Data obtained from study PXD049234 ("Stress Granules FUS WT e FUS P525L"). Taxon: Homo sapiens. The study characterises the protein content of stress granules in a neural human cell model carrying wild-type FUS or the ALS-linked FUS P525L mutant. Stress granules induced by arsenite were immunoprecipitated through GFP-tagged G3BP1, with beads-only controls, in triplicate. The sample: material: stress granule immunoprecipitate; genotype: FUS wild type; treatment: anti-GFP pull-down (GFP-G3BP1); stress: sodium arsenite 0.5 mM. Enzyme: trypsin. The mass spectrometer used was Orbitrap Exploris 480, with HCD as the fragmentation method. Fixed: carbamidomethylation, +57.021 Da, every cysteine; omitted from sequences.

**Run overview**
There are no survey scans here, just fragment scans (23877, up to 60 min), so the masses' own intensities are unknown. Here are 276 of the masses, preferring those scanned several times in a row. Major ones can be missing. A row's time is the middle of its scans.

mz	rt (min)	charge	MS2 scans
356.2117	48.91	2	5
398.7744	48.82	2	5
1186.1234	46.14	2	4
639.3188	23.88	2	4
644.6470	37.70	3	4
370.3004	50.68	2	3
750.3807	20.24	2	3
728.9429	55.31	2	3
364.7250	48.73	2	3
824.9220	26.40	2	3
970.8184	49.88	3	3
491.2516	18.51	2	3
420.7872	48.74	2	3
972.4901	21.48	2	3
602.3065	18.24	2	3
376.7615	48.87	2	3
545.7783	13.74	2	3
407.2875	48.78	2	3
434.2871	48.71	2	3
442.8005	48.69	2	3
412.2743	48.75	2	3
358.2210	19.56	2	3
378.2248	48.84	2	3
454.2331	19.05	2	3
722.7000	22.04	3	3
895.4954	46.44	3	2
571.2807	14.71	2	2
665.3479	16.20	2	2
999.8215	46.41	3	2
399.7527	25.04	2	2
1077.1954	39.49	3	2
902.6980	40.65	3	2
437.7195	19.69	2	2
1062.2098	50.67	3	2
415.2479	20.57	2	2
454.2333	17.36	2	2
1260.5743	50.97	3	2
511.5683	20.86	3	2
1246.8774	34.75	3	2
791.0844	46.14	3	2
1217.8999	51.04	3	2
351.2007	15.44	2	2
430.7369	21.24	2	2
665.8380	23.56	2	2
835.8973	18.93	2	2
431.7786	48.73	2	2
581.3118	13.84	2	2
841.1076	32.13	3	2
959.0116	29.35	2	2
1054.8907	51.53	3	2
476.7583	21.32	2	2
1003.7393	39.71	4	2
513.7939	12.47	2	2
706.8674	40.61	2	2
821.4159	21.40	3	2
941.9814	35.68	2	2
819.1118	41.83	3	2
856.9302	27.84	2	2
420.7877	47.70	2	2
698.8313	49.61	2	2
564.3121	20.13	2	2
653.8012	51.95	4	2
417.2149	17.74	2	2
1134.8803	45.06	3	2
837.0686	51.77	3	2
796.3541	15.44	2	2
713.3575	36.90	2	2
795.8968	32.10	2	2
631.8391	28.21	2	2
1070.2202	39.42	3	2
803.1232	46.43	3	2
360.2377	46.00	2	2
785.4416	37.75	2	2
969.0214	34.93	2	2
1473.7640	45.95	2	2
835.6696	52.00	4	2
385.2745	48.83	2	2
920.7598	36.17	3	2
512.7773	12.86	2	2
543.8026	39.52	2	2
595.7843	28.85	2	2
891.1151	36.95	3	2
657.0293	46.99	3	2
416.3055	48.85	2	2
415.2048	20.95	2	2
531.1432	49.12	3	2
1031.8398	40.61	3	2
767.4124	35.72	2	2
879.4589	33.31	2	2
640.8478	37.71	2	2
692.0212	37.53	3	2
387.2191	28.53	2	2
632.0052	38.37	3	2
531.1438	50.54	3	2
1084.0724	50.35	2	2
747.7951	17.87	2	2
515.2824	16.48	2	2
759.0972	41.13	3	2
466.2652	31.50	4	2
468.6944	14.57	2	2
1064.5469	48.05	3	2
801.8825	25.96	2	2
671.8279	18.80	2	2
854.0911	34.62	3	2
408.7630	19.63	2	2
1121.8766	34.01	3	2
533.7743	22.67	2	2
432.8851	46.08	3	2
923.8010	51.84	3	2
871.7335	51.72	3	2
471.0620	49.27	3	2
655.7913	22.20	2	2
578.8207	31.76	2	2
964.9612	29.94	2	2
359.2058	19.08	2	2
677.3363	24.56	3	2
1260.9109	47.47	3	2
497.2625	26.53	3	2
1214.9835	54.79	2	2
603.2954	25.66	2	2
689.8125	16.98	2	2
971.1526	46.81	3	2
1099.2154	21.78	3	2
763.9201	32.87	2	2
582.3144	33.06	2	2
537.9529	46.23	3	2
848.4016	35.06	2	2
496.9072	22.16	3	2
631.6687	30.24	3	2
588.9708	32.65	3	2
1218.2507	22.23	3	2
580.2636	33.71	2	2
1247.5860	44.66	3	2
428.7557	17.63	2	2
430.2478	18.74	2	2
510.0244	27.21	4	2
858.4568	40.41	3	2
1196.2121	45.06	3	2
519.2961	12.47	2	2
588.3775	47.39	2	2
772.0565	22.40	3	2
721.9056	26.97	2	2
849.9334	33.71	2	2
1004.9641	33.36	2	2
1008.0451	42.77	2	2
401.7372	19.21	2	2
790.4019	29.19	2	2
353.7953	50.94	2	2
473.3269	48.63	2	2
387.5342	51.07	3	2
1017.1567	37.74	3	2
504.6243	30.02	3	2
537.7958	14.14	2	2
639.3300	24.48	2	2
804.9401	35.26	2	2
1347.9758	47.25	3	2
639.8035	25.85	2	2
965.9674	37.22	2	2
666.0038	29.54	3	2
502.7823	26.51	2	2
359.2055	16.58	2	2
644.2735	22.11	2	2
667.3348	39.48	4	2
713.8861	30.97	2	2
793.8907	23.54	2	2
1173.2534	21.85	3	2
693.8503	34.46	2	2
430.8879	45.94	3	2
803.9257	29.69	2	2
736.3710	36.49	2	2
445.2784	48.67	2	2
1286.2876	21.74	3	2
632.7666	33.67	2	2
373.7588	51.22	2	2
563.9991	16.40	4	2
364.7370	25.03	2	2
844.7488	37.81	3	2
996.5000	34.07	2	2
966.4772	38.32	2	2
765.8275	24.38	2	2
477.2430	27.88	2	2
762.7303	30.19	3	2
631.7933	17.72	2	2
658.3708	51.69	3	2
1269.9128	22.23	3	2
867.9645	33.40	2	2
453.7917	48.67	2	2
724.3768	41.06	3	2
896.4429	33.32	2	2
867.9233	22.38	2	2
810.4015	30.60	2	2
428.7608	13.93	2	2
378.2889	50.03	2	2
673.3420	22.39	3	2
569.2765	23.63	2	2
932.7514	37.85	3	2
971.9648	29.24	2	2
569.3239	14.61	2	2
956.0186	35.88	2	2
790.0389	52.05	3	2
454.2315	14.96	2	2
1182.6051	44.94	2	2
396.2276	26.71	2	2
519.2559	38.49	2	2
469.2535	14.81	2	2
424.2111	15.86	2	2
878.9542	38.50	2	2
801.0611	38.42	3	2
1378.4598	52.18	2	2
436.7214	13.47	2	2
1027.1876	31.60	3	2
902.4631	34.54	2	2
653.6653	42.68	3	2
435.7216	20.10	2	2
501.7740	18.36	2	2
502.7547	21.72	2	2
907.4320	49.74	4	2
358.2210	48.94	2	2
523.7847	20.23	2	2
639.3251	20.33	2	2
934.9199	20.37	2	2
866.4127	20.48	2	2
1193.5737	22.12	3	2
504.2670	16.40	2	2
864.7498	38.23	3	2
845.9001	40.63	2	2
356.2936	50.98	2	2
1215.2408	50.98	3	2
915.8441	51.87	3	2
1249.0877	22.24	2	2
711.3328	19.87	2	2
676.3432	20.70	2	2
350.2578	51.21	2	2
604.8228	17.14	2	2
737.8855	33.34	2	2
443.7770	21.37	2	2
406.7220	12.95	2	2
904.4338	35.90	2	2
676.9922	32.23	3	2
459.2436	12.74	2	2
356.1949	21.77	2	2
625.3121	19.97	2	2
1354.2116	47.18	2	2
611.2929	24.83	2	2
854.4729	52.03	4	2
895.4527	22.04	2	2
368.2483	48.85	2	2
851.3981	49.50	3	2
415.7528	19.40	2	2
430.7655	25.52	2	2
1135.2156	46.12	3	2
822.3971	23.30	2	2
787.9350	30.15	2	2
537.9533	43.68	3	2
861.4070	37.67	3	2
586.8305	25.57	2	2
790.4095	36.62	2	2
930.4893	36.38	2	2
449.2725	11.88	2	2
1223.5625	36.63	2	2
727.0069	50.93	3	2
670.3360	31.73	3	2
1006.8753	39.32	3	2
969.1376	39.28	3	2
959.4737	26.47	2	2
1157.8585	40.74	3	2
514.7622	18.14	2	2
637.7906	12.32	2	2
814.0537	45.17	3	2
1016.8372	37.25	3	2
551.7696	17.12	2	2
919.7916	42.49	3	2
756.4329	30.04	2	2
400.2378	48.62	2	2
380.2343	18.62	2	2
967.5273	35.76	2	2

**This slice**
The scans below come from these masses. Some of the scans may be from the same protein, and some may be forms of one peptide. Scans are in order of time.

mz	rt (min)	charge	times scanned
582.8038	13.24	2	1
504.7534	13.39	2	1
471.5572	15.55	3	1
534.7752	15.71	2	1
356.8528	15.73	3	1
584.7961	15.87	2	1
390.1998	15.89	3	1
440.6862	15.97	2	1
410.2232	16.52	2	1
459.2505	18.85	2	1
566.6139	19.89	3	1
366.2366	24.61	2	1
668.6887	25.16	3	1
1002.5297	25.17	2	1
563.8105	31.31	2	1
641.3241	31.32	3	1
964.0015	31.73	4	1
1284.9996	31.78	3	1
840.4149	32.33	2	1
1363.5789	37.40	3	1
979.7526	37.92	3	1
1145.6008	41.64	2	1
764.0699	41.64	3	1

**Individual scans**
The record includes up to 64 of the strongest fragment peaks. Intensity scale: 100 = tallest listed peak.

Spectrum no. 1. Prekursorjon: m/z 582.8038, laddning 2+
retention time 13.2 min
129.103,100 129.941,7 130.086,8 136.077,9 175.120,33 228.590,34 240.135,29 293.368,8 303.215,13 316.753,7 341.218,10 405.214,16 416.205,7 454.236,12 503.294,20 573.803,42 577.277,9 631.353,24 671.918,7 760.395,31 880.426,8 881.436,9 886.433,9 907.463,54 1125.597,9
Rank 1: EKFEQAEKR (near certain)
Fragment annotation: [(175.120, "y1"), (240.135, "b2-H2O"), (303.215, "y2"), (405.214, "b3"), (454.236, "y7²⁺"), (503.294, "y4"), (573.803, "parent-H2O²⁺"), (631.353, "y5"), (760.395, "y6"), (907.463, "y7")]

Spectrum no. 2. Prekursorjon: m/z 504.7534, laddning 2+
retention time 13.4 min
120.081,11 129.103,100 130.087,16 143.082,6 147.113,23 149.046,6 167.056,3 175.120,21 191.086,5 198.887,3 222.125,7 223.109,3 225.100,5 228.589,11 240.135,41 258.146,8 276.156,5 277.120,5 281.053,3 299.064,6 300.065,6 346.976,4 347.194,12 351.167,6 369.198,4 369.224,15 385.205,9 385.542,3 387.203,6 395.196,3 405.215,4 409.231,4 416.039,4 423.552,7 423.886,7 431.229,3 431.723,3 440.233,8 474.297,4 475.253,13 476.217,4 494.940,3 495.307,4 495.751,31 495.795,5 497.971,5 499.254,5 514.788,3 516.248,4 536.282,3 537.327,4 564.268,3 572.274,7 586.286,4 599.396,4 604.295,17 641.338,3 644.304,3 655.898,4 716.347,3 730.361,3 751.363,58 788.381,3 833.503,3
Against scan 1, the neutral mass is about 156.10 Da lighter. The peaks in common include that scan's b3. Shifted by that mass: scan 1's y2 to 147.113 (y1 here), y4 to 347.194 (y3 here), y5 to 475.253 (y4 here), y6 to 604.295 (y5 here), y7 to 751.363 (y6 here).
Rank 1: EKFEQAEK (near certain)
Fragment annotation: [(120.081, "imm. F"), (129.103, "y1-H2O"), (130.087, "y1-NH3"), (147.113, "y1"), (240.135, "b2-H2O"), (258.146, "b2"), (276.156, "y2"), (277.120, "internal-FE"), (347.194, "y3"), (387.203, "b3-H2O"), (405.215, "b3"), (431.229, "y7-H2O²⁺"), (431.723, "y7-NH3²⁺"), (440.233, "y7²⁺"), (475.253, "y4"), (476.217, "internal-FEQA"), (495.751, "parent-H2O²⁺"), (516.248, "b4-H2O"), (586.286, "y5-H2O"), (604.295, "y5"), (644.304, "b5-H2O"), (751.363, "y6")]

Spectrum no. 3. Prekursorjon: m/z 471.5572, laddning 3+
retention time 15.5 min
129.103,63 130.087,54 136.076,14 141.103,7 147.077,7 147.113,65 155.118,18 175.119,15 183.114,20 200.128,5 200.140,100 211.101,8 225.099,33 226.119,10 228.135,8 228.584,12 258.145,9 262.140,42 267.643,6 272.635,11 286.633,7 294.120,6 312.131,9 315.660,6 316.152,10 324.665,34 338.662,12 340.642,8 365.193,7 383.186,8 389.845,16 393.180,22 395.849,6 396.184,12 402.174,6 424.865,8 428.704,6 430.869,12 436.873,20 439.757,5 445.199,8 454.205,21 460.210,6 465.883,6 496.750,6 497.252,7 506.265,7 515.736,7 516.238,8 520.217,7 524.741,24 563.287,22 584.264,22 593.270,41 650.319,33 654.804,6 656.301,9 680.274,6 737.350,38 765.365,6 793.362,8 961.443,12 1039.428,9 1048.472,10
Rank 1: NLHSSHSSGLMDK (near certain)
Fragment annotation: [(129.103, "y1-H2O"), (130.087, "y1-NH3"), (147.113, "y1"), (200.140, "a2"), (225.099, "internal-HS"), (228.135, "b2"), (258.145, "internal-SGL"), (262.140, "y2"), (294.120, "internal-HSS-H2O"), (312.131, "internal-HSS"), (338.662, "b6²⁺"), (365.193, "b3"), (393.180, "y3"), (395.849, "y11³⁺"), (428.704, "y8-H2O²⁺"), (445.199, "b9-H2O²⁺"), (454.205, "b9²⁺"), (465.883, "parent-NH3³⁺"), (506.265, "y4"), (515.736, "y10-H2O²⁺"), (516.238, "y10-H2O²⁺ M+1"), (524.741, "y10²⁺"), (563.287, "y5"), (584.264, "y11-H2O²⁺"), (593.270, "y11²⁺"), (650.319, "y6"), (737.350, "y7"), (961.443, "y9"), (1048.472, "y10")]

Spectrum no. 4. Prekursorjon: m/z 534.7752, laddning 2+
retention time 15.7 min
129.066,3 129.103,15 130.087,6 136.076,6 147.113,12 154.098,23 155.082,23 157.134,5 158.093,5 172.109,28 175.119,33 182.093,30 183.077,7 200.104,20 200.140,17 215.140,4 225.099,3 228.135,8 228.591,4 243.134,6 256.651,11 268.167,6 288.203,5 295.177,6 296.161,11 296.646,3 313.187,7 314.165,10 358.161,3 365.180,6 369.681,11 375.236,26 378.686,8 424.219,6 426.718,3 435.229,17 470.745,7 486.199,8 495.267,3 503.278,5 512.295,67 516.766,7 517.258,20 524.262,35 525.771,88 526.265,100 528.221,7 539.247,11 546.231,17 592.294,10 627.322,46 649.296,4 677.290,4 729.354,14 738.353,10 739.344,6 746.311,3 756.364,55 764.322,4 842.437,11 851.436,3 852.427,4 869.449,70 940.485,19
Rank 1: QALEDHSIR (near certain)
Fragment annotation: [(158.093, "y1-NH3"), (172.109, "a2"), (175.119, "y1"), (182.093, "b2-H2O"), (183.077, "b2-NH3"), (200.104, "b2"), (215.140, "internal-LE-CO"), (225.099, "internal-HS"), (243.134, "internal-LE"), (256.651, "y4²⁺"), (288.203, "y2"), (295.177, "b3-H2O"), (296.161, "b3-NH3"), (313.187, "b3"), (314.165, "y5²⁺"), (358.161, "internal-LED"), (369.681, "y6-H2O²⁺"), (375.236, "y3"), (378.686, "y6²⁺"), (424.219, "b4-H2O"), (426.718, "y7-NH3²⁺"), (435.229, "y7²⁺"), (470.745, "y8²⁺"), (495.267, "y4-NH3"), (512.295, "y4"), (525.771, "parent-H2O²⁺"), (526.265, "parent-NH3²⁺"), (539.247, "b5-H2O"), (627.322, "y5"), (677.290, "b6-NH3"), (738.353, "y6-H2O"), (739.344, "y6-NH3"), (756.364, "y6"), (764.322, "b7-NH3"), (851.436, "y7-H2O"), (852.427, "y7-NH3"), (869.449, "y7"), (940.485, "y8")]

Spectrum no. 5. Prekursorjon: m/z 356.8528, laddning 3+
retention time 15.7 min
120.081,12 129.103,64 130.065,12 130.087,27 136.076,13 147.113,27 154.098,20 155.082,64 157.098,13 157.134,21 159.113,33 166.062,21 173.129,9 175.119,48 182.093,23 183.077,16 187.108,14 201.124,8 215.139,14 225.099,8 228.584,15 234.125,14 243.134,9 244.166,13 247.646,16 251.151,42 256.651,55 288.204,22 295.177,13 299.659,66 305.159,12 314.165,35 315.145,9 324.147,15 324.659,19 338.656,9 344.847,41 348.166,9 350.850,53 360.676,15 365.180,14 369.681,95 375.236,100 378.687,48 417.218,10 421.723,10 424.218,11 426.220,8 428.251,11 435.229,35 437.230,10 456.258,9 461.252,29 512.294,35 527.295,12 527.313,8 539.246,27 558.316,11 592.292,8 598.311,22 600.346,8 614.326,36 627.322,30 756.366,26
Same neutral mass as scan 4, in a different charge state and at about the same time. The peaks in common include scan 4's y3, y4, y4²⁺, y5, y5²⁺, y6, y6²⁺ and y7²⁺.
Rank 1: QALEDHSIR (near certain)
Fragment annotation: [(173.129, "internal-SI-CO"), (175.119, "y1"), (182.093, "b2-H2O"), (183.077, "b2-NH3"), (201.124, "internal-SI"), (215.139, "internal-LE-CO"), (225.099, "internal-HS"), (243.134, "internal-LE"), (247.646, "y4-H2O²⁺"), (256.651, "y4²⁺"), (288.204, "y2"), (295.177, "b3-H2O"), (305.159, "y5-H2O²⁺"), (314.165, "y5²⁺"), (338.656, "b6-H2O²⁺"), (350.850, "parent-H2O³⁺"), (369.681, "y6-H2O²⁺"), (375.236, "y3"), (378.687, "y6²⁺"), (424.218, "b4-H2O"), (426.220, "y7-H2O²⁺"), (435.229, "y7²⁺"), (512.294, "y4"), (539.246, "b5-H2O"), (627.322, "y5"), (756.366, "y6")]

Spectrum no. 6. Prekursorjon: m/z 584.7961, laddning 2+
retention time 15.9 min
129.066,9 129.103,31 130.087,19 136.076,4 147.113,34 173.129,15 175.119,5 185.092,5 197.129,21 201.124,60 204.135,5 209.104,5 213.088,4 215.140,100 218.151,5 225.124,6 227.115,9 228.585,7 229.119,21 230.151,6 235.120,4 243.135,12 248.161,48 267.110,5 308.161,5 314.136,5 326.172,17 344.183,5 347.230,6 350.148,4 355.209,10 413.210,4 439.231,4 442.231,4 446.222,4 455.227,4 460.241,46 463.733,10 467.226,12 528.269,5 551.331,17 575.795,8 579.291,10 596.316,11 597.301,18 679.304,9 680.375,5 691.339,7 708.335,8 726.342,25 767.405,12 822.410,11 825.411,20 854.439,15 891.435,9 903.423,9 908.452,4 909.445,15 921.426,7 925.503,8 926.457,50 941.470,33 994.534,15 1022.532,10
Rank 1: EITVEHPDTK (near certain)
Fragment annotation: [(129.103, "y1-H2O"), (130.087, "y1-NH3"), (147.113, "y1"), (173.129, "internal-TV-CO"), (185.092, "internal-PD-CO"), (201.124, "internal-TV"), (213.088, "internal-PD"), (215.140, "a2"), (225.124, "b2-H2O"), (229.119, "internal-VE"), (230.151, "y2-H2O"), (235.120, "internal-HP"), (243.135, "b2"), (248.161, "y2"), (267.110, "internal-EH"), (314.136, "internal-PDT"), (326.172, "b3-H2O"), (344.183, "b3"), (350.148, "internal-HPD"), (413.210, "y7²⁺"), (442.231, "y4-H2O"), (460.241, "y4"), (463.733, "y8²⁺"), (467.226, "internal-TVEH"), (575.795, "parent-H2O²⁺"), (579.291, "y5-H2O"), (597.301, "y5"), (691.339, "b6-H2O"), (708.335, "y6-H2O"), (726.342, "y6"), (825.411, "y7"), (903.423, "b8-H2O"), (908.452, "y8-H2O"), (921.426, "b8"), (926.457, "y8")]
Apparently also in the isolation window: SRPAPSPESIK (2+), giving y3 347.230, b6 596.316, b8 822.410, b9 909.445, y9 925.503, b10 1022.532

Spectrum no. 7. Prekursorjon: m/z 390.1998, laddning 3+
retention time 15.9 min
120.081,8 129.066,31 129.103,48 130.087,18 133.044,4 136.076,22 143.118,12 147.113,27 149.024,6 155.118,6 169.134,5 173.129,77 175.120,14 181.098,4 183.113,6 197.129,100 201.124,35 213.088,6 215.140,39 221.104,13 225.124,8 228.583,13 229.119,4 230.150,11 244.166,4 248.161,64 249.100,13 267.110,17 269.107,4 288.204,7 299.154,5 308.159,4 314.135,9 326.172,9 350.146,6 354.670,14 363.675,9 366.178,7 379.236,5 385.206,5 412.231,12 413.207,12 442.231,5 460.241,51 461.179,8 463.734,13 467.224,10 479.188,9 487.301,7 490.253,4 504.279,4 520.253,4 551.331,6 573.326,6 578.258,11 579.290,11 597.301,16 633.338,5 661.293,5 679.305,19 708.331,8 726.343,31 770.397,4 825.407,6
Same neutral mass as scan 6, at another charge and at about the same time. The peaks in common include that scan's y1, y2, y4, y5, y6, y7, y7²⁺ and y8²⁺.
Rank 1: EITVEHPDTK (near certain)
Fragment annotation: [(129.103, "y1-H2O"), (130.087, "y1-NH3"), (147.113, "y1"), (215.140, "a2"), (225.124, "b2-H2O"), (230.150, "y2-H2O"), (248.161, "y2"), (299.154, "y5²⁺"), (314.135, "internal-PDT"), (326.172, "b3-H2O"), (350.146, "internal-HPD"), (354.670, "y6-H2O²⁺"), (363.675, "y6²⁺"), (366.178, "internal-VEH"), (413.207, "y7²⁺"), (442.231, "y4-H2O"), (460.241, "y4"), (463.734, "y8²⁺"), (467.224, "internal-TVEH"), (479.188, "internal-EHPD"), (579.290, "y5-H2O"), (597.301, "y5"), (708.331, "y6-H2O"), (726.343, "y6"), (825.407, "y7")]

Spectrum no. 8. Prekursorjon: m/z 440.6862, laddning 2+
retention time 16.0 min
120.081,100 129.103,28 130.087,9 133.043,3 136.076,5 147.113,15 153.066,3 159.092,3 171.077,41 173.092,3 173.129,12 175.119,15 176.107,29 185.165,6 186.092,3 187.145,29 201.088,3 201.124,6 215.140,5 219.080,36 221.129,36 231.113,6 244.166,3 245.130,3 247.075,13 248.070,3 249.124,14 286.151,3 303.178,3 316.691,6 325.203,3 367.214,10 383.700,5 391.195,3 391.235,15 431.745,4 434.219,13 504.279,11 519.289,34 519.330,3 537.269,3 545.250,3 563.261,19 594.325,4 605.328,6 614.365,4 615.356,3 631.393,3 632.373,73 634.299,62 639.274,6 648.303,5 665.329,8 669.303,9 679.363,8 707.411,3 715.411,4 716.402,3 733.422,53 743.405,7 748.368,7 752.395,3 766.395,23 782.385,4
Rank 1: DMAEMQR (near certain)
Fragment annotation: [(175.119, "y1"), (219.080, "a2"), (247.075, "b2"), (286.151, "y2-NH3"), (303.178, "y2"), (434.219, "y3"), (545.250, "y4-H2O"), (563.261, "y4"), (634.299, "y5")]

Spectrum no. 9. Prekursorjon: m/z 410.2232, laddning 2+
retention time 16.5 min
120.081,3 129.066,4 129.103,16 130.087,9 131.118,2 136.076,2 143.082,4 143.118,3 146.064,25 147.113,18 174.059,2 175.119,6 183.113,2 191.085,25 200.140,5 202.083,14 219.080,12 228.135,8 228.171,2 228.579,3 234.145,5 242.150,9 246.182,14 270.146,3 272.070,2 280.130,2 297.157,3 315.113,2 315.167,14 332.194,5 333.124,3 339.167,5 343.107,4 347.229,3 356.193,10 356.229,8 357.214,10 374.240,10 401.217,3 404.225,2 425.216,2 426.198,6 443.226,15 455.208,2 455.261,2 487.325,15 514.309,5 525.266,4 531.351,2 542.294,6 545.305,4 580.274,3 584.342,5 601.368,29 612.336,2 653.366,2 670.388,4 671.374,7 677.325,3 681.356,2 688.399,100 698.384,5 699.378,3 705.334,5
Rank 1: MSNLQVK (near certain)
Fragment annotation: [(129.103, "y1-H2O"), (130.087, "y1-NH3"), (147.113, "y1"), (191.085, "a2"), (200.140, "internal-NL-CO"), (202.083, "internal-SN"), (219.080, "b2"), (228.135, "internal-NL"), (228.171, "y2-H2O"), (242.150, "internal-LQ"), (246.182, "y2"), (297.157, "internal-SNL-H2O"), (315.113, "b3-H2O"), (315.167, "internal-SNL"), (333.124, "b3"), (356.193, "internal-NLQ"), (356.229, "y3-H2O"), (357.214, "y3-NH3"), (374.240, "y3"), (401.217, "parent-H2O²⁺"), (443.226, "internal-SNLQ"), (455.261, "internal-NLQV"), (487.325, "y4"), (584.342, "y5-NH3"), (601.368, "y5"), (670.388, "y6-H2O"), (671.374, "y6-NH3"), (688.399, "y6")]

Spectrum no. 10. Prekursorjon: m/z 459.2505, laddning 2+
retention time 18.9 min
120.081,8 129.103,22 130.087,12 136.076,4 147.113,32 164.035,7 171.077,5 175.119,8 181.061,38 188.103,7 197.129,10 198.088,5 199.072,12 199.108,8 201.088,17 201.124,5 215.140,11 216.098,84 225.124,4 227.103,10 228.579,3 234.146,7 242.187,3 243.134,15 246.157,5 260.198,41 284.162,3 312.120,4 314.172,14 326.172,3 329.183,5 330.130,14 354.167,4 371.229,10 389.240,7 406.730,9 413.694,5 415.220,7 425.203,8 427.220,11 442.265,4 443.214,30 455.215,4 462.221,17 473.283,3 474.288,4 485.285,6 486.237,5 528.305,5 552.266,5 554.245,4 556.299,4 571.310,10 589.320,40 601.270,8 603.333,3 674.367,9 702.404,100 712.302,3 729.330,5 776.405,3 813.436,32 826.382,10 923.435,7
Rank 1: SQLEAEIK (near certain)
Fragment annotation: [(129.103, "y1-H2O"), (130.087, "y1-NH3"), (147.113, "y1"), (188.103, "a2"), (198.088, "b2-H2O"), (199.072, "b2-NH3"), (201.088, "internal-EA"), (216.098, "b2"), (242.187, "y2-H2O"), (260.198, "y2"), (312.120, "internal-EAE-H2O"), (329.183, "b3"), (330.130, "internal-EAE"), (371.229, "y3-H2O"), (389.240, "y3"), (406.730, "y7-H2O²⁺"), (442.265, "y4-H2O"), (571.310, "y5-H2O"), (589.320, "y5"), (702.404, "y6"), (813.436, "y7-NH3")]
Apparently also in the isolation window: ELAELQGR (2+), giving y1 175.119, b2 243.134, b3 314.172, b4 443.214, y4 473.283, b5 556.299

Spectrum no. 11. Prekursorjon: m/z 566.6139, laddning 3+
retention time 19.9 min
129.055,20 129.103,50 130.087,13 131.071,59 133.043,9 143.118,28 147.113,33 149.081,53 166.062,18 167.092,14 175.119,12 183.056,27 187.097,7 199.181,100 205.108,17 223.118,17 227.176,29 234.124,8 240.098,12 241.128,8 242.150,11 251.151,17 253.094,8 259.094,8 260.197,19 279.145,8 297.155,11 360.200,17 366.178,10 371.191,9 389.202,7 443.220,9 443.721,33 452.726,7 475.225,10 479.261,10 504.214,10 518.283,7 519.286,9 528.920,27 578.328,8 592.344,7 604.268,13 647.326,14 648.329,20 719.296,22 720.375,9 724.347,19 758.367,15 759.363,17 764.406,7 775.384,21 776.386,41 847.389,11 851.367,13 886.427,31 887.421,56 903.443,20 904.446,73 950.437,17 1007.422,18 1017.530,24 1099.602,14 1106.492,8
Rank 1: IHDLLVCKDEN[Deamidated]GQR (very likely)
Fragment annotation: [(133.043, "imm. C(cam)"), (175.119, "y1"), (251.151, "b2"), (360.200, "y3"), (366.178, "b3"), (475.225, "y4"), (479.261, "b4"), (504.214, "y8²⁺"), (528.920, "y13³⁺"), (592.344, "b5"), (604.268, "y5"), (719.296, "y6"), (724.347, "y12²⁺"), (847.389, "y7"), (1007.422, "y8"), (1106.492, "y9")]

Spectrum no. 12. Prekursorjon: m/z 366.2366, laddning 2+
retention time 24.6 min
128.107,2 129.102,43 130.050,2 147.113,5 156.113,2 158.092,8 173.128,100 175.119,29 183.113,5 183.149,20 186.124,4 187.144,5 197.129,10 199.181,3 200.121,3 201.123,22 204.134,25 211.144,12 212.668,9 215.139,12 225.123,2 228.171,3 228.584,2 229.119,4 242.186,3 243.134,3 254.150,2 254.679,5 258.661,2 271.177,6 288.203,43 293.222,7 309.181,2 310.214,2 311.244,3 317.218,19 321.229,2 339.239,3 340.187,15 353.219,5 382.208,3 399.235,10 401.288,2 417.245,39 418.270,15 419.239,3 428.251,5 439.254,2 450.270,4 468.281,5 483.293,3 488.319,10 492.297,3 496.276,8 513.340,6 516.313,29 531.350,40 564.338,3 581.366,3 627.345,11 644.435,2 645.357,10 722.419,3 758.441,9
Rank 1: SLLTLGK (near certain)
Fragment annotation: [(129.102, "y1-H2O"), (147.113, "y1"), (173.128, "a2"), (183.113, "b2-H2O"), (186.124, "y2-H2O"), (201.123, "b2"), (204.134, "y2"), (317.218, "y3"), (418.270, "y4"), (513.340, "y5-H2O"), (531.350, "y5"), (644.435, "y6")]

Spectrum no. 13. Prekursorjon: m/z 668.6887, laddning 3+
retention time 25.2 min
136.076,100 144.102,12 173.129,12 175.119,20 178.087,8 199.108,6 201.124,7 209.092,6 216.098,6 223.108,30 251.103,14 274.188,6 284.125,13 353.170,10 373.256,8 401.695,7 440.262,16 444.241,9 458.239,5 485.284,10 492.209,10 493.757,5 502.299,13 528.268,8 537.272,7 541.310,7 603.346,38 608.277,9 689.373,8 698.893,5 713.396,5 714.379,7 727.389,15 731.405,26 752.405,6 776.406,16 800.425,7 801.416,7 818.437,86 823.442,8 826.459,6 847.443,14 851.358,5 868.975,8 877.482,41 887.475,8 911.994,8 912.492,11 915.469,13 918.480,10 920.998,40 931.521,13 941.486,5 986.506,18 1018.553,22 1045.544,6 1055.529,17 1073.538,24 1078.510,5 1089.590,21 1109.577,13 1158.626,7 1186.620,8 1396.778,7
Rank 1: YSSNRPPIASLSQTEVVR (near certain)
Fragment annotation: [(136.076, "imm. Y"), (173.129, "internal-SL-CO"), (175.119, "y1"), (201.124, "internal-SL"), (216.098, "internal-SQ"), (223.108, "a2"), (251.103, "b2"), (274.188, "y2"), (353.170, "b6²⁺"), (373.256, "y3"), (401.695, "b7²⁺"), (458.239, "b8²⁺"), (493.757, "b9²⁺"), (502.299, "y4"), (528.268, "b10-H2O²⁺"), (537.272, "b10²⁺"), (603.346, "y5"), (608.277, "b5"), (698.893, "y13²⁺"), (713.396, "y6-H2O"), (714.379, "y6-NH3"), (731.405, "y6"), (800.425, "y7-H2O"), (801.416, "y7-NH3"), (818.437, "y7"), (868.975, "y16-NH3²⁺"), (877.482, "y16²⁺"), (887.475, "a8"), (911.994, "y17-H2O²⁺"), (912.492, "y17-NH3²⁺"), (915.469, "b8"), (920.998, "y17²⁺"), (931.521, "y8"), (986.506, "b9"), (1018.553, "y9"), (1045.544, "a10"), (1055.529, "b10-H2O"), (1073.538, "b10"), (1089.590, "y10"), (1158.626, "a11"), (1186.620, "b11"), (1396.778, "y13")]
Apparently also in the isolation window: EPPADVWTPPAR (2+), giving y4 440.262, y5 541.310, y6 727.389, y7 826.459, y8 941.486, y10 1109.577

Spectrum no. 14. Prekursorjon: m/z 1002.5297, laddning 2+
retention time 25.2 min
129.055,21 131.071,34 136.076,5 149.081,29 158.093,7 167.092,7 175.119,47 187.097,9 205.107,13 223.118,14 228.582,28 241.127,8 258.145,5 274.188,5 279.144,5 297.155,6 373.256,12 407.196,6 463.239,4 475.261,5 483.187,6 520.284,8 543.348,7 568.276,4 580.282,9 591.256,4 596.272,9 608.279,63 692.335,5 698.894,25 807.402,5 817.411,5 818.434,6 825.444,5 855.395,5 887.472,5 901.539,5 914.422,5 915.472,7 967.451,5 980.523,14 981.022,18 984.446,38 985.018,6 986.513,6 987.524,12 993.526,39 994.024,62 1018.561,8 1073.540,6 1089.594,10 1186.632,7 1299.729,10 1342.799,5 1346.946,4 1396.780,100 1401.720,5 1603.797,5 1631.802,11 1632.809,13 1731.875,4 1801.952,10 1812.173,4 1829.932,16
The same neutral mass as scan 13, at another charge and at about the same time. Shared peaks include that scan's y1, y2, y3, y7, y9, y10, y13 and y13²⁺.
Rank 1: YSSNRPPIASLSQTEVVR (near certain)
Fragment annotation: [(136.076, "imm. Y"), (158.093, "y1-NH3"), (175.119, "y1"), (274.188, "y2"), (373.256, "y3"), (580.282, "a5"), (591.256, "b5-NH3"), (608.279, "b5"), (698.894, "y13²⁺"), (807.402, "b15-H2O²⁺"), (818.434, "y7"), (825.444, "y15-NH3²⁺"), (887.472, "a8"), (915.472, "b8"), (986.513, "b9"), (993.526, "parent-H2O²⁺"), (994.024, "parent-NH3²⁺"), (1018.561, "y9"), (1073.540, "b10"), (1089.594, "y10"), (1186.632, "b11"), (1299.729, "y12"), (1396.780, "y13"), (1401.720, "b13"), (1631.802, "b15"), (1632.809, "b15 M+1"), (1801.952, "a17"), (1829.932, "b17")]

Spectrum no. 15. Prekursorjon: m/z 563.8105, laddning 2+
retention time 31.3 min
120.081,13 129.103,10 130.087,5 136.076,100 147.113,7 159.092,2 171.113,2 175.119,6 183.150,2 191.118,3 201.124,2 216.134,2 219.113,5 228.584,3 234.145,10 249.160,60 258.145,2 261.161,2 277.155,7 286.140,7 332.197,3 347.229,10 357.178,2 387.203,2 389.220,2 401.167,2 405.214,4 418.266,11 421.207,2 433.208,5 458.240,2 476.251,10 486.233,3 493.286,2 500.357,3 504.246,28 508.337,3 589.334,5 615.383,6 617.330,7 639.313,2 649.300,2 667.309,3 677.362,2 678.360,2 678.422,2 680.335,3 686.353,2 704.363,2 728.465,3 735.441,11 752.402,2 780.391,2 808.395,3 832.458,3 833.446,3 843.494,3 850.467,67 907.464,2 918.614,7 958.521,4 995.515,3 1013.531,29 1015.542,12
Rank 1: IYN[Deamidated]GLFAISK (near certain)
Fragment annotation: [(120.081, "imm. F"), (129.103, "y1-H2O"), (130.087, "y1-NH3"), (136.076, "imm. Y"), (147.113, "y1"), (171.113, "internal-GL"), (191.118, "internal-FA-CO"), (201.124, "internal-IS"), (216.134, "y2-H2O"), (219.113, "internal-FA"), (234.145, "y2"), (249.160, "a2"), (261.161, "internal-LF"), (277.155, "b2"), (286.140, "internal-N[Deamidated]GL"), (332.197, "internal-LFA"), (347.229, "y3"), (389.220, "internal-GLFA"), (418.266, "y4"), (433.208, "internal-N[Deamidated]GLF"), (678.422, "y6"), (735.441, "y7"), (752.402, "a7"), (780.391, "b7"), (832.458, "y8-H2O"), (833.446, "y8-NH3"), (850.467, "y8"), (995.515, "y9-H2O"), (1013.531, "y9")]

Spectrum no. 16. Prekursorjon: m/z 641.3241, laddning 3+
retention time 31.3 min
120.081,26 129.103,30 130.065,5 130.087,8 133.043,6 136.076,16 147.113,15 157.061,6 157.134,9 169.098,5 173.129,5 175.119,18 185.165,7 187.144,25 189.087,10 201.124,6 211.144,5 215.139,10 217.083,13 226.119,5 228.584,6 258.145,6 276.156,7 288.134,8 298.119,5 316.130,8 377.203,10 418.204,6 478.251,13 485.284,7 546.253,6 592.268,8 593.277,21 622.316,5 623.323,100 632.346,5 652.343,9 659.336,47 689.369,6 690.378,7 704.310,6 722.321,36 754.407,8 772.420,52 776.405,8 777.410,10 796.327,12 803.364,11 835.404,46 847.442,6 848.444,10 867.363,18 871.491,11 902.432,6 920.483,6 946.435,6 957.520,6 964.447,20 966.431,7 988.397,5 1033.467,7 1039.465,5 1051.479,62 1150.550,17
Rank 1: NKESSLLVSELEDTTEK (near certain)
Fragment annotation: [(129.103, "y1-H2O"), (130.087, "y1-NH3"), (147.113, "y1"), (173.129, "internal-SL-CO"), (189.087, "internal-ES-CO"), (201.124, "internal-SL"), (217.083, "internal-ES"), (226.119, "b2-NH3"), (258.145, "y2-H2O"), (276.156, "y2"), (288.134, "y5-H2O²⁺"), (377.203, "y3"), (418.204, "y7²⁺"), (478.251, "y4"), (546.253, "b5"), (593.277, "y5"), (659.336, "b6"), (704.310, "y6-H2O"), (722.321, "y6"), (754.407, "b7-H2O"), (772.420, "b7"), (835.404, "y7"), (871.491, "b8"), (946.435, "y8-H2O"), (964.447, "y8"), (1033.467, "y9-H2O"), (1051.479, "y9"), (1150.550, "y10")]

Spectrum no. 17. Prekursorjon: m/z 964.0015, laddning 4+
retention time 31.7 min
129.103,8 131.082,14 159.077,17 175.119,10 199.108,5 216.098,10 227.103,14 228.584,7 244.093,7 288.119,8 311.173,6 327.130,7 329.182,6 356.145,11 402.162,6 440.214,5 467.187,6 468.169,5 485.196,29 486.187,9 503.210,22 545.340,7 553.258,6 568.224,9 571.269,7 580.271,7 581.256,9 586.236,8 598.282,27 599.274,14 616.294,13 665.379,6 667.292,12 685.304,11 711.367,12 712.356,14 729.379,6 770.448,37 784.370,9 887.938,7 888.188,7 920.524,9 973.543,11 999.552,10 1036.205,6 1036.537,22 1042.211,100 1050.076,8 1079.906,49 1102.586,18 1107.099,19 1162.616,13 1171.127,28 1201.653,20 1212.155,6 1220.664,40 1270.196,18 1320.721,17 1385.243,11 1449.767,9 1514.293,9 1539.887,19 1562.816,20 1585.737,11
Rank 1: SAENTILPEEETVVQNTSAGKDPLKVENSQVTVAVR (near certain)
Fragment annotation: [(131.082, "a2"), (159.077, "b2"), (175.119, "y1"), (199.108, "internal-PE-CO"), (216.098, "internal-NT"), (227.103, "internal-PE"), (244.093, "internal-EN"), (288.119, "b3"), (311.173, "internal-NTI-H2O"), (329.182, "internal-NTI"), (356.145, "internal-PEE"), (402.162, "b4"), (485.196, "b5-H2O"), (486.187, "b5-NH3"), (503.210, "b5"), (545.340, "y5"), (586.236, "internal-PEEET"), (598.282, "b6-H2O"), (616.294, "b6"), (665.379, "y12²⁺"), (685.304, "internal-PEEETV"), (711.367, "b7-H2O"), (712.356, "b7-NH3"), (729.379, "b7"), (770.448, "y14²⁺"), (920.524, "y17²⁺"), (973.543, "y9"), (999.552, "y19²⁺"), (1042.211, "y29³⁺"), (1050.076, "y20²⁺"), (1079.906, "y30³⁺"), (1102.586, "y10"), (1107.099, "y21²⁺"), (1162.616, "y22-NH3²⁺"), (1171.127, "y22²⁺"), (1201.653, "y11"), (1212.155, "y23-NH3²⁺"), (1220.664, "y23²⁺"), (1270.196, "y24²⁺"), (1320.721, "y25²⁺"), (1385.243, "y26²⁺"), (1449.767, "y27²⁺"), (1514.293, "y28²⁺"), (1539.887, "y14"), (1562.816, "y29²⁺")]

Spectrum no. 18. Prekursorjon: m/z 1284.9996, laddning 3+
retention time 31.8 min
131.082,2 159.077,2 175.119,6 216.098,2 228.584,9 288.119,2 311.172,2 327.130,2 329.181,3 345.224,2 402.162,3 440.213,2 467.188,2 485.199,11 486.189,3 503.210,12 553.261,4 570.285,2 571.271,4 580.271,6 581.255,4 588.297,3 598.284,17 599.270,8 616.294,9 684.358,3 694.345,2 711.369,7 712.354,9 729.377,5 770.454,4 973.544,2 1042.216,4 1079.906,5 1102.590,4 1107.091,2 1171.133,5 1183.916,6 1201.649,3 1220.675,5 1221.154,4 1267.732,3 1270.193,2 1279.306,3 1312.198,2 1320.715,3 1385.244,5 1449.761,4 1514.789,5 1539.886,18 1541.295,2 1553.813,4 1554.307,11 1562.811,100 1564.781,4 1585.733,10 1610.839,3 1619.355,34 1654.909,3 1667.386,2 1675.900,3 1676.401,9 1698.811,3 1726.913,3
Same neutral mass as scan 17, at another charge and at about the same time. The peaks in common include scan 17's y21²⁺, y22²⁺, y23²⁺, y24²⁺, y25²⁺, y26²⁺, y27²⁺ and y29²⁺.
Rank 1: SAENTILPEEETVVQNTSAGKDPLKVENSQVTVAVR (near certain)
Fragment annotation: [(131.082, "a2"), (159.077, "b2"), (175.119, "y1"), (216.098, "internal-NT"), (288.119, "b3"), (311.172, "internal-NTI-H2O"), (329.181, "internal-NTI"), (345.224, "y3"), (402.162, "b4"), (485.199, "b5-H2O"), (486.189, "b5-NH3"), (503.210, "b5"), (588.297, "a6"), (598.284, "b6-H2O"), (599.270, "b6-NH3"), (616.294, "b6"), (711.369, "b7-H2O"), (712.354, "b7-NH3"), (729.377, "b7"), (770.454, "y14²⁺"), (973.544, "y9"), (1102.590, "y10"), (1107.091, "y21²⁺"), (1171.133, "y22²⁺"), (1201.649, "y11"), (1220.675, "y23²⁺"), (1270.193, "y24²⁺"), (1312.198, "y25-NH3²⁺"), (1320.715, "y25²⁺"), (1385.244, "y26²⁺"), (1449.761, "y27²⁺"), (1539.886, "y14"), (1553.813, "y29-H2O²⁺"), (1554.307, "y29-NH3²⁺"), (1562.811, "y29²⁺"), (1610.839, "y30-NH3²⁺"), (1619.355, "y30²⁺"), (1654.909, "y15"), (1667.386, "y31-NH3²⁺"), (1675.900, "y31²⁺"), (1676.401, "y31²⁺ M+1")]

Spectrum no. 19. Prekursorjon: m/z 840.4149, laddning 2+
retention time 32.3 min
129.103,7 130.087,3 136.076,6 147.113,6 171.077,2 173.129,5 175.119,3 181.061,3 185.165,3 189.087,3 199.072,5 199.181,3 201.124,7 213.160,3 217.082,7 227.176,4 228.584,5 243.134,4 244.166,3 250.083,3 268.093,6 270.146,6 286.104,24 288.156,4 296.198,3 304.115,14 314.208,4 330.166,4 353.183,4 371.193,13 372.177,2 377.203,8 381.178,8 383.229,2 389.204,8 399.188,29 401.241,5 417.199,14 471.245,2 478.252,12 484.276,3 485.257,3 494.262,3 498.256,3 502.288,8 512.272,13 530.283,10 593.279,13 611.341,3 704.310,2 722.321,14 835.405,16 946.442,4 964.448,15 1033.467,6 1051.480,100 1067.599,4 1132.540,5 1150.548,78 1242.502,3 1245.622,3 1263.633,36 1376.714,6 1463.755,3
Compared with scan 16, this peptide measures about 242.14 Da lighter. Recurring here: scan 16's y3, y4, y5, y6, y7, y8, y9 and y10. Shifted by that mass: scan 16's b5 to 304.115 (b3 here), b6 to 417.199 (b4 here), b7 to 530.283 (b5 here).
Rank 1: ESSLLVSELEDTTEK (near certain)
Fragment annotation: [(129.103, "y1-H2O"), (130.087, "y1-NH3"), (147.113, "y1"), (173.129, "internal-SL-CO"), (185.165, "internal-LV-CO"), (189.087, "a2"), (199.072, "b2-H2O"), (199.181, "internal-LL-CO"), (201.124, "internal-SL"), (213.160, "internal-LV"), (217.082, "b2"), (227.176, "internal-LL"), (243.134, "internal-EL"), (270.146, "internal-SSL-H2O"), (286.104, "b3-H2O"), (288.156, "internal-SSL"), (296.198, "internal-SLL-H2O"), (304.115, "b3"), (314.208, "internal-SLL"), (330.166, "internal-SEL"), (372.177, "internal-ELE"), (377.203, "y3"), (389.204, "a4"), (399.188, "b4-H2O"), (401.241, "internal-SSLL"), (417.199, "b4"), (478.252, "y4"), (502.288, "a5"), (512.272, "b5-H2O"), (530.283, "b5"), (593.279, "y5"), (611.341, "b6-H2O"), (704.310, "y6-H2O"), (722.321, "y6"), (835.405, "y7"), (946.442, "y8-H2O"), (964.448, "y8"), (1033.467, "y9-H2O"), (1051.480, "y9"), (1132.540, "y10-H2O"), (1150.548, "y10"), (1245.622, "y11-H2O"), (1263.633, "y11"), (1376.714, "y12"), (1463.755, "y13")]

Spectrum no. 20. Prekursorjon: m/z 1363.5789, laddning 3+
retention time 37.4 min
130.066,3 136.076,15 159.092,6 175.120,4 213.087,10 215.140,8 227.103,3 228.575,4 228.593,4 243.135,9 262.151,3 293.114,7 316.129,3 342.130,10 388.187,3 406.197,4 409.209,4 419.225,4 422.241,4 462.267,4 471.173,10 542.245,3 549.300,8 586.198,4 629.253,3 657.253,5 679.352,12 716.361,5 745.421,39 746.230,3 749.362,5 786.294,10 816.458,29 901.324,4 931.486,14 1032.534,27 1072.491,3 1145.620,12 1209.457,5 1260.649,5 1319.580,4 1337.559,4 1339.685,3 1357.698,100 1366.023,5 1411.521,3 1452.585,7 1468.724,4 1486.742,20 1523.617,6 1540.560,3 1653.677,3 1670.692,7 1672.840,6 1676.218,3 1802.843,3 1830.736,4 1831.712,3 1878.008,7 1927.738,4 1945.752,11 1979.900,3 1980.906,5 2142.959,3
Rank 1: ELYESN[Deamidated]GSNRGEDAFCDPEDEWEPDITDAPVSSLSR isolated at M+1 (very likely)
Fragment annotation: [(136.076, "imm. Y"), (159.092, "imm. W"), (175.120, "y1"), (213.087, "internal-DP"), (215.140, "a2"), (227.103, "internal-PE"), (243.135, "b2"), (262.151, "y2"), (293.114, "internal-YE"), (316.129, "internal-EW"), (342.130, "internal-DPE"), (388.187, "b3-H2O"), (406.197, "b3"), (462.267, "y4"), (471.173, "internal-PEDE"), (542.245, "internal-PDITD"), (549.300, "y5"), (657.253, "internal-PEDEW"), (679.352, "y13²⁺"), (745.421, "y7"), (786.294, "internal-PEDEWE"), (816.458, "y8"), (931.486, "y9"), (1032.534, "y10"), (1145.620, "y11"), (1260.649, "y12"), (1337.559, "b12"), (1339.685, "y13-H2O"), (1357.698, "y13"), (1366.023, "b23²⁺"), (1452.585, "b13"), (1468.724, "y14-H2O"), (1486.742, "y14"), (1523.617, "b14"), (1653.677, "b15-NH3"), (1670.692, "b15"), (1676.218, "y30²⁺"), (1830.736, "b16"), (1927.738, "b17-H2O"), (1945.752, "b17")]

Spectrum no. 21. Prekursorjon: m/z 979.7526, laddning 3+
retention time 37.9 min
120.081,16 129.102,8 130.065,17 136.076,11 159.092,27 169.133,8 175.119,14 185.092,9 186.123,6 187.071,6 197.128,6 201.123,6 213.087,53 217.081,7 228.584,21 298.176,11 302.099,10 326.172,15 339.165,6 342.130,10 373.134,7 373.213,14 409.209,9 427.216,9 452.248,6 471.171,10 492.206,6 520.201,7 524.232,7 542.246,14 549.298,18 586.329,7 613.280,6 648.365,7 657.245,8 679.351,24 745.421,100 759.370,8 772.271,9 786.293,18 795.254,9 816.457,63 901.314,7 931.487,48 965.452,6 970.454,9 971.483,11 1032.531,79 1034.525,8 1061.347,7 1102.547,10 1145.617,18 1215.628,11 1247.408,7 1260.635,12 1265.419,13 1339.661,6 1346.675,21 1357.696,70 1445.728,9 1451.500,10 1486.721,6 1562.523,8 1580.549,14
Rank 1: GEDAFCDPEDEWEPDITDAPVSSLSR (near certain)
Fragment annotation: [(120.081, "imm. F"), (159.092, "imm. W"), (169.133, "internal-PV-CO"), (175.119, "y1"), (185.092, "internal-DP-CO"), (187.071, "b2"), (197.128, "internal-PV"), (201.123, "internal-SL"), (213.087, "internal-DP"), (217.081, "internal-TD"), (302.099, "b3"), (326.172, "internal-PDI"), (342.130, "internal-DPE"), (373.134, "b4"), (373.213, "y7²⁺"), (427.216, "internal-PDIT"), (471.171, "internal-PEDE"), (492.206, "a5"), (520.201, "b5"), (542.246, "internal-PDITD"), (549.298, "y5"), (613.280, "internal-PDITDA"), (648.365, "y6"), (679.351, "y13²⁺"), (745.421, "y7"), (786.293, "internal-PEDEWE"), (795.254, "b7"), (816.457, "y8"), (931.487, "y9"), (1032.531, "y10"), (1145.617, "y11"), (1247.408, "b11-H2O"), (1260.635, "y12"), (1265.419, "b11"), (1357.696, "y13"), (1451.500, "b12"), (1486.721, "y14"), (1562.523, "b13-H2O"), (1580.549, "b13")]

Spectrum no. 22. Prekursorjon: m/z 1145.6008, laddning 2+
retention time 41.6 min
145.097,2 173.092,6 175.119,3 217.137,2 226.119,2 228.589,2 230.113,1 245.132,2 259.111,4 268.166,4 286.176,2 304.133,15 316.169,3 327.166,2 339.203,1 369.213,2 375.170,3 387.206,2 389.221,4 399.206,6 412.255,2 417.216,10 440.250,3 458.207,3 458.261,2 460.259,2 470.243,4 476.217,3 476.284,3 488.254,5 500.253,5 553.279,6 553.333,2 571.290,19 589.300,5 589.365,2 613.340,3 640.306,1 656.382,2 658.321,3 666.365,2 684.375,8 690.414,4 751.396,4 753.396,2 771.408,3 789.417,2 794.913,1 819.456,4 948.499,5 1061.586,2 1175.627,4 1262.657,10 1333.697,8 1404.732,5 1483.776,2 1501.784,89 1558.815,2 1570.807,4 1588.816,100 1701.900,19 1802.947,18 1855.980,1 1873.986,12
Rank 1: TAMIATISPAASNIEETLSTLR (near certain)
Fragment annotation: [(145.097, "a2"), (173.092, "b2"), (175.119, "y1"), (217.137, "internal-MI-CO"), (230.113, "internal-AAS"), (245.132, "internal-MI"), (268.166, "internal-IAT-H2O"), (286.176, "internal-IAT"), (304.133, "b3"), (316.169, "internal-AMI"), (327.166, "internal-SPAA"), (369.213, "internal-ISPA"), (387.206, "internal-AMIA"), (389.221, "a4"), (399.206, "b4-H2O"), (417.216, "b4"), (460.259, "a5"), (470.243, "b5-H2O"), (476.284, "y4"), (488.254, "b5"), (571.290, "b6-H2O"), (589.300, "b6"), (589.365, "y5"), (684.375, "b7-H2O"), (690.414, "y6"), (751.396, "y14²⁺"), (771.408, "b8-H2O"), (789.417, "b8"), (794.913, "y15²⁺"), (819.456, "y7"), (948.499, "y8"), (1061.586, "y9"), (1175.627, "y10"), (1262.657, "y11"), (1333.697, "y12"), (1404.732, "y13"), (1483.776, "y14-H2O"), (1501.784, "y14"), (1570.807, "y15-H2O"), (1588.816, "y15"), (1701.900, "y16"), (1802.947, "y17"), (1855.980, "y18-H2O"), (1873.986, "y18")]

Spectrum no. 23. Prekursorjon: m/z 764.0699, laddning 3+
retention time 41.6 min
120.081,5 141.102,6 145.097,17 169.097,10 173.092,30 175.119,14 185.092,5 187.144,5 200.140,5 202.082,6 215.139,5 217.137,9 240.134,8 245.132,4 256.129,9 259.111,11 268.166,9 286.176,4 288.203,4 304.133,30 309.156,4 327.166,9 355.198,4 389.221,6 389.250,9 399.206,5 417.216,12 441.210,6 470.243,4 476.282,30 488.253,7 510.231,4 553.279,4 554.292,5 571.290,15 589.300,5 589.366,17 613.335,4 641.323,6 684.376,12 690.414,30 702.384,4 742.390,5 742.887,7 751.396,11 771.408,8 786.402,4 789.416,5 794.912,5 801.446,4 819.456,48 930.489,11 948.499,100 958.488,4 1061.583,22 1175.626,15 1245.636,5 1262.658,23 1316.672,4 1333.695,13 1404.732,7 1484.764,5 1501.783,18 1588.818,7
The same neutral mass as scan 22, at another charge and at about the same time. The peaks in common include that scan's y10, y11, y12, y13, y14, y14²⁺, y15 and y15²⁺.
Rank 1: TAMIATISPAASNIEETLSTLR (near certain)
Fragment annotation: [(141.102, "internal-PA-CO"), (145.097, "a2"), (169.097, "internal-PA"), (173.092, "b2"), (175.119, "y1"), (185.092, "internal-SP"), (187.144, "internal-TI-CO"), (202.082, "internal-SN"), (215.139, "internal-TI"), (217.137, "internal-MI-CO"), (240.134, "internal-PAA"), (245.132, "internal-MI"), (256.129, "internal-SPA"), (268.166, "internal-IAT-H2O"), (286.176, "internal-IAT"), (288.203, "y2"), (304.133, "b3"), (327.166, "internal-SPAA"), (389.221, "a4"), (389.250, "y3"), (399.206, "b4-H2O"), (417.216, "b4"), (441.210, "internal-PAASN"), (470.243, "b5-H2O"), (476.282, "y4"), (488.253, "b5"), (554.292, "internal-PAASNI"), (571.290, "b6-H2O"), (589.300, "b6"), (589.366, "y5"), (684.376, "b7-H2O"), (690.414, "y6"), (702.384, "b7"), (742.390, "y14-H2O²⁺"), (742.887, "y14-NH3²⁺"), (751.396, "y14²⁺"), (771.408, "b8-H2O"), (786.402, "y15-NH3²⁺"), (789.416, "b8"), (794.912, "y15²⁺"), (801.446, "y7-H2O"), (819.456, "y7"), (930.489, "y8-H2O"), (948.499, "y8"), (1061.583, "y9"), (1175.626, "y10"), (1245.636, "y11-NH3"), (1262.658, "y11"), (1316.672, "y12-NH3"), (1333.695, "y12"), (1404.732, "y13"), (1484.764, "y14-NH3"), (1501.783, "y14"), (1588.818, "y15")]

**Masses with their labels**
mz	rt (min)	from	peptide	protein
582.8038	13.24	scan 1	EKFEQAEKR	KIF14
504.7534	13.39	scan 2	EKFEQAEK	KIF14
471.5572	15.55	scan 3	NLHSSHSSGLMDK	KIF14
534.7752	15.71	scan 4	QALEDHSIR	KIF14
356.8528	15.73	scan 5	QALEDHSIR	KIF14
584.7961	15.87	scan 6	EITVEHPDTK	KIF14
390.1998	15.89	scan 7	EITVEHPDTK	KIF14
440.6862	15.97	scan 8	DMAEMQR	KIF14
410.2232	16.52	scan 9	MSNLQVK	KIF14
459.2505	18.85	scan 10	SQLEAEIK	KIF14
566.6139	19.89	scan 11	IHDLLVCKDEN[Deamidated]GQR	KIF14
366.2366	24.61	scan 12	SLLTLGK	KIF14 (or a close relative)
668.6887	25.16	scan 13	YSSNRPPIASLSQTEVVR	KIF14
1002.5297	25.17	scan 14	YSSNRPPIASLSQTEVVR	KIF14
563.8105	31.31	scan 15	IYN[Deamidated]GLFAISK	KIF14
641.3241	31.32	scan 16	NKESSLLVSELEDTTEK	KIF14
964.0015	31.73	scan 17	SAENTILPEEETVVQNTSAGKDPLKVENSQVTVAVR	KIF14
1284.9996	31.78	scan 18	SAENTILPEEETVVQNTSAGKDPLKVENSQVTVAVR	KIF14
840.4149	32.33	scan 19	ESSLLVSELEDTTEK	KIF14
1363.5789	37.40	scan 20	ELYESN[Deamidated]GSNRGEDAFCDPEDEWEPDITDAPVSSLSR isolated at M+1	KIF14
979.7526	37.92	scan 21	GEDAFCDPEDEWEPDITDAPVSSLSR	KIF14
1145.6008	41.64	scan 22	TAMIATISPAASNIEETLSTLR	KIF14
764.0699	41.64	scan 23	TAMIATISPAASNIEETLSTLR	KIF14

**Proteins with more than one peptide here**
- Scans 1, 2, 3, 4, 5, 6, 7, 8, 9, 10, 11, 12, 13, 14, 15, 16, 17, 18, 19, 20, 21, 22 and 23: 18 peptides of Kinesin-like protein KIF14 (KIF14, Q15058). These scans cover residues 97-113, 214-231, 308-314, 329-364, 387-396, 502-515, 629-635, 672-693, 761-767, 771-779, 937-944, 1038-1046, 1152-1187, 1213-1225 and 1274-1283 of its 1648 residues. 1 of the peptides could also come from a close relative.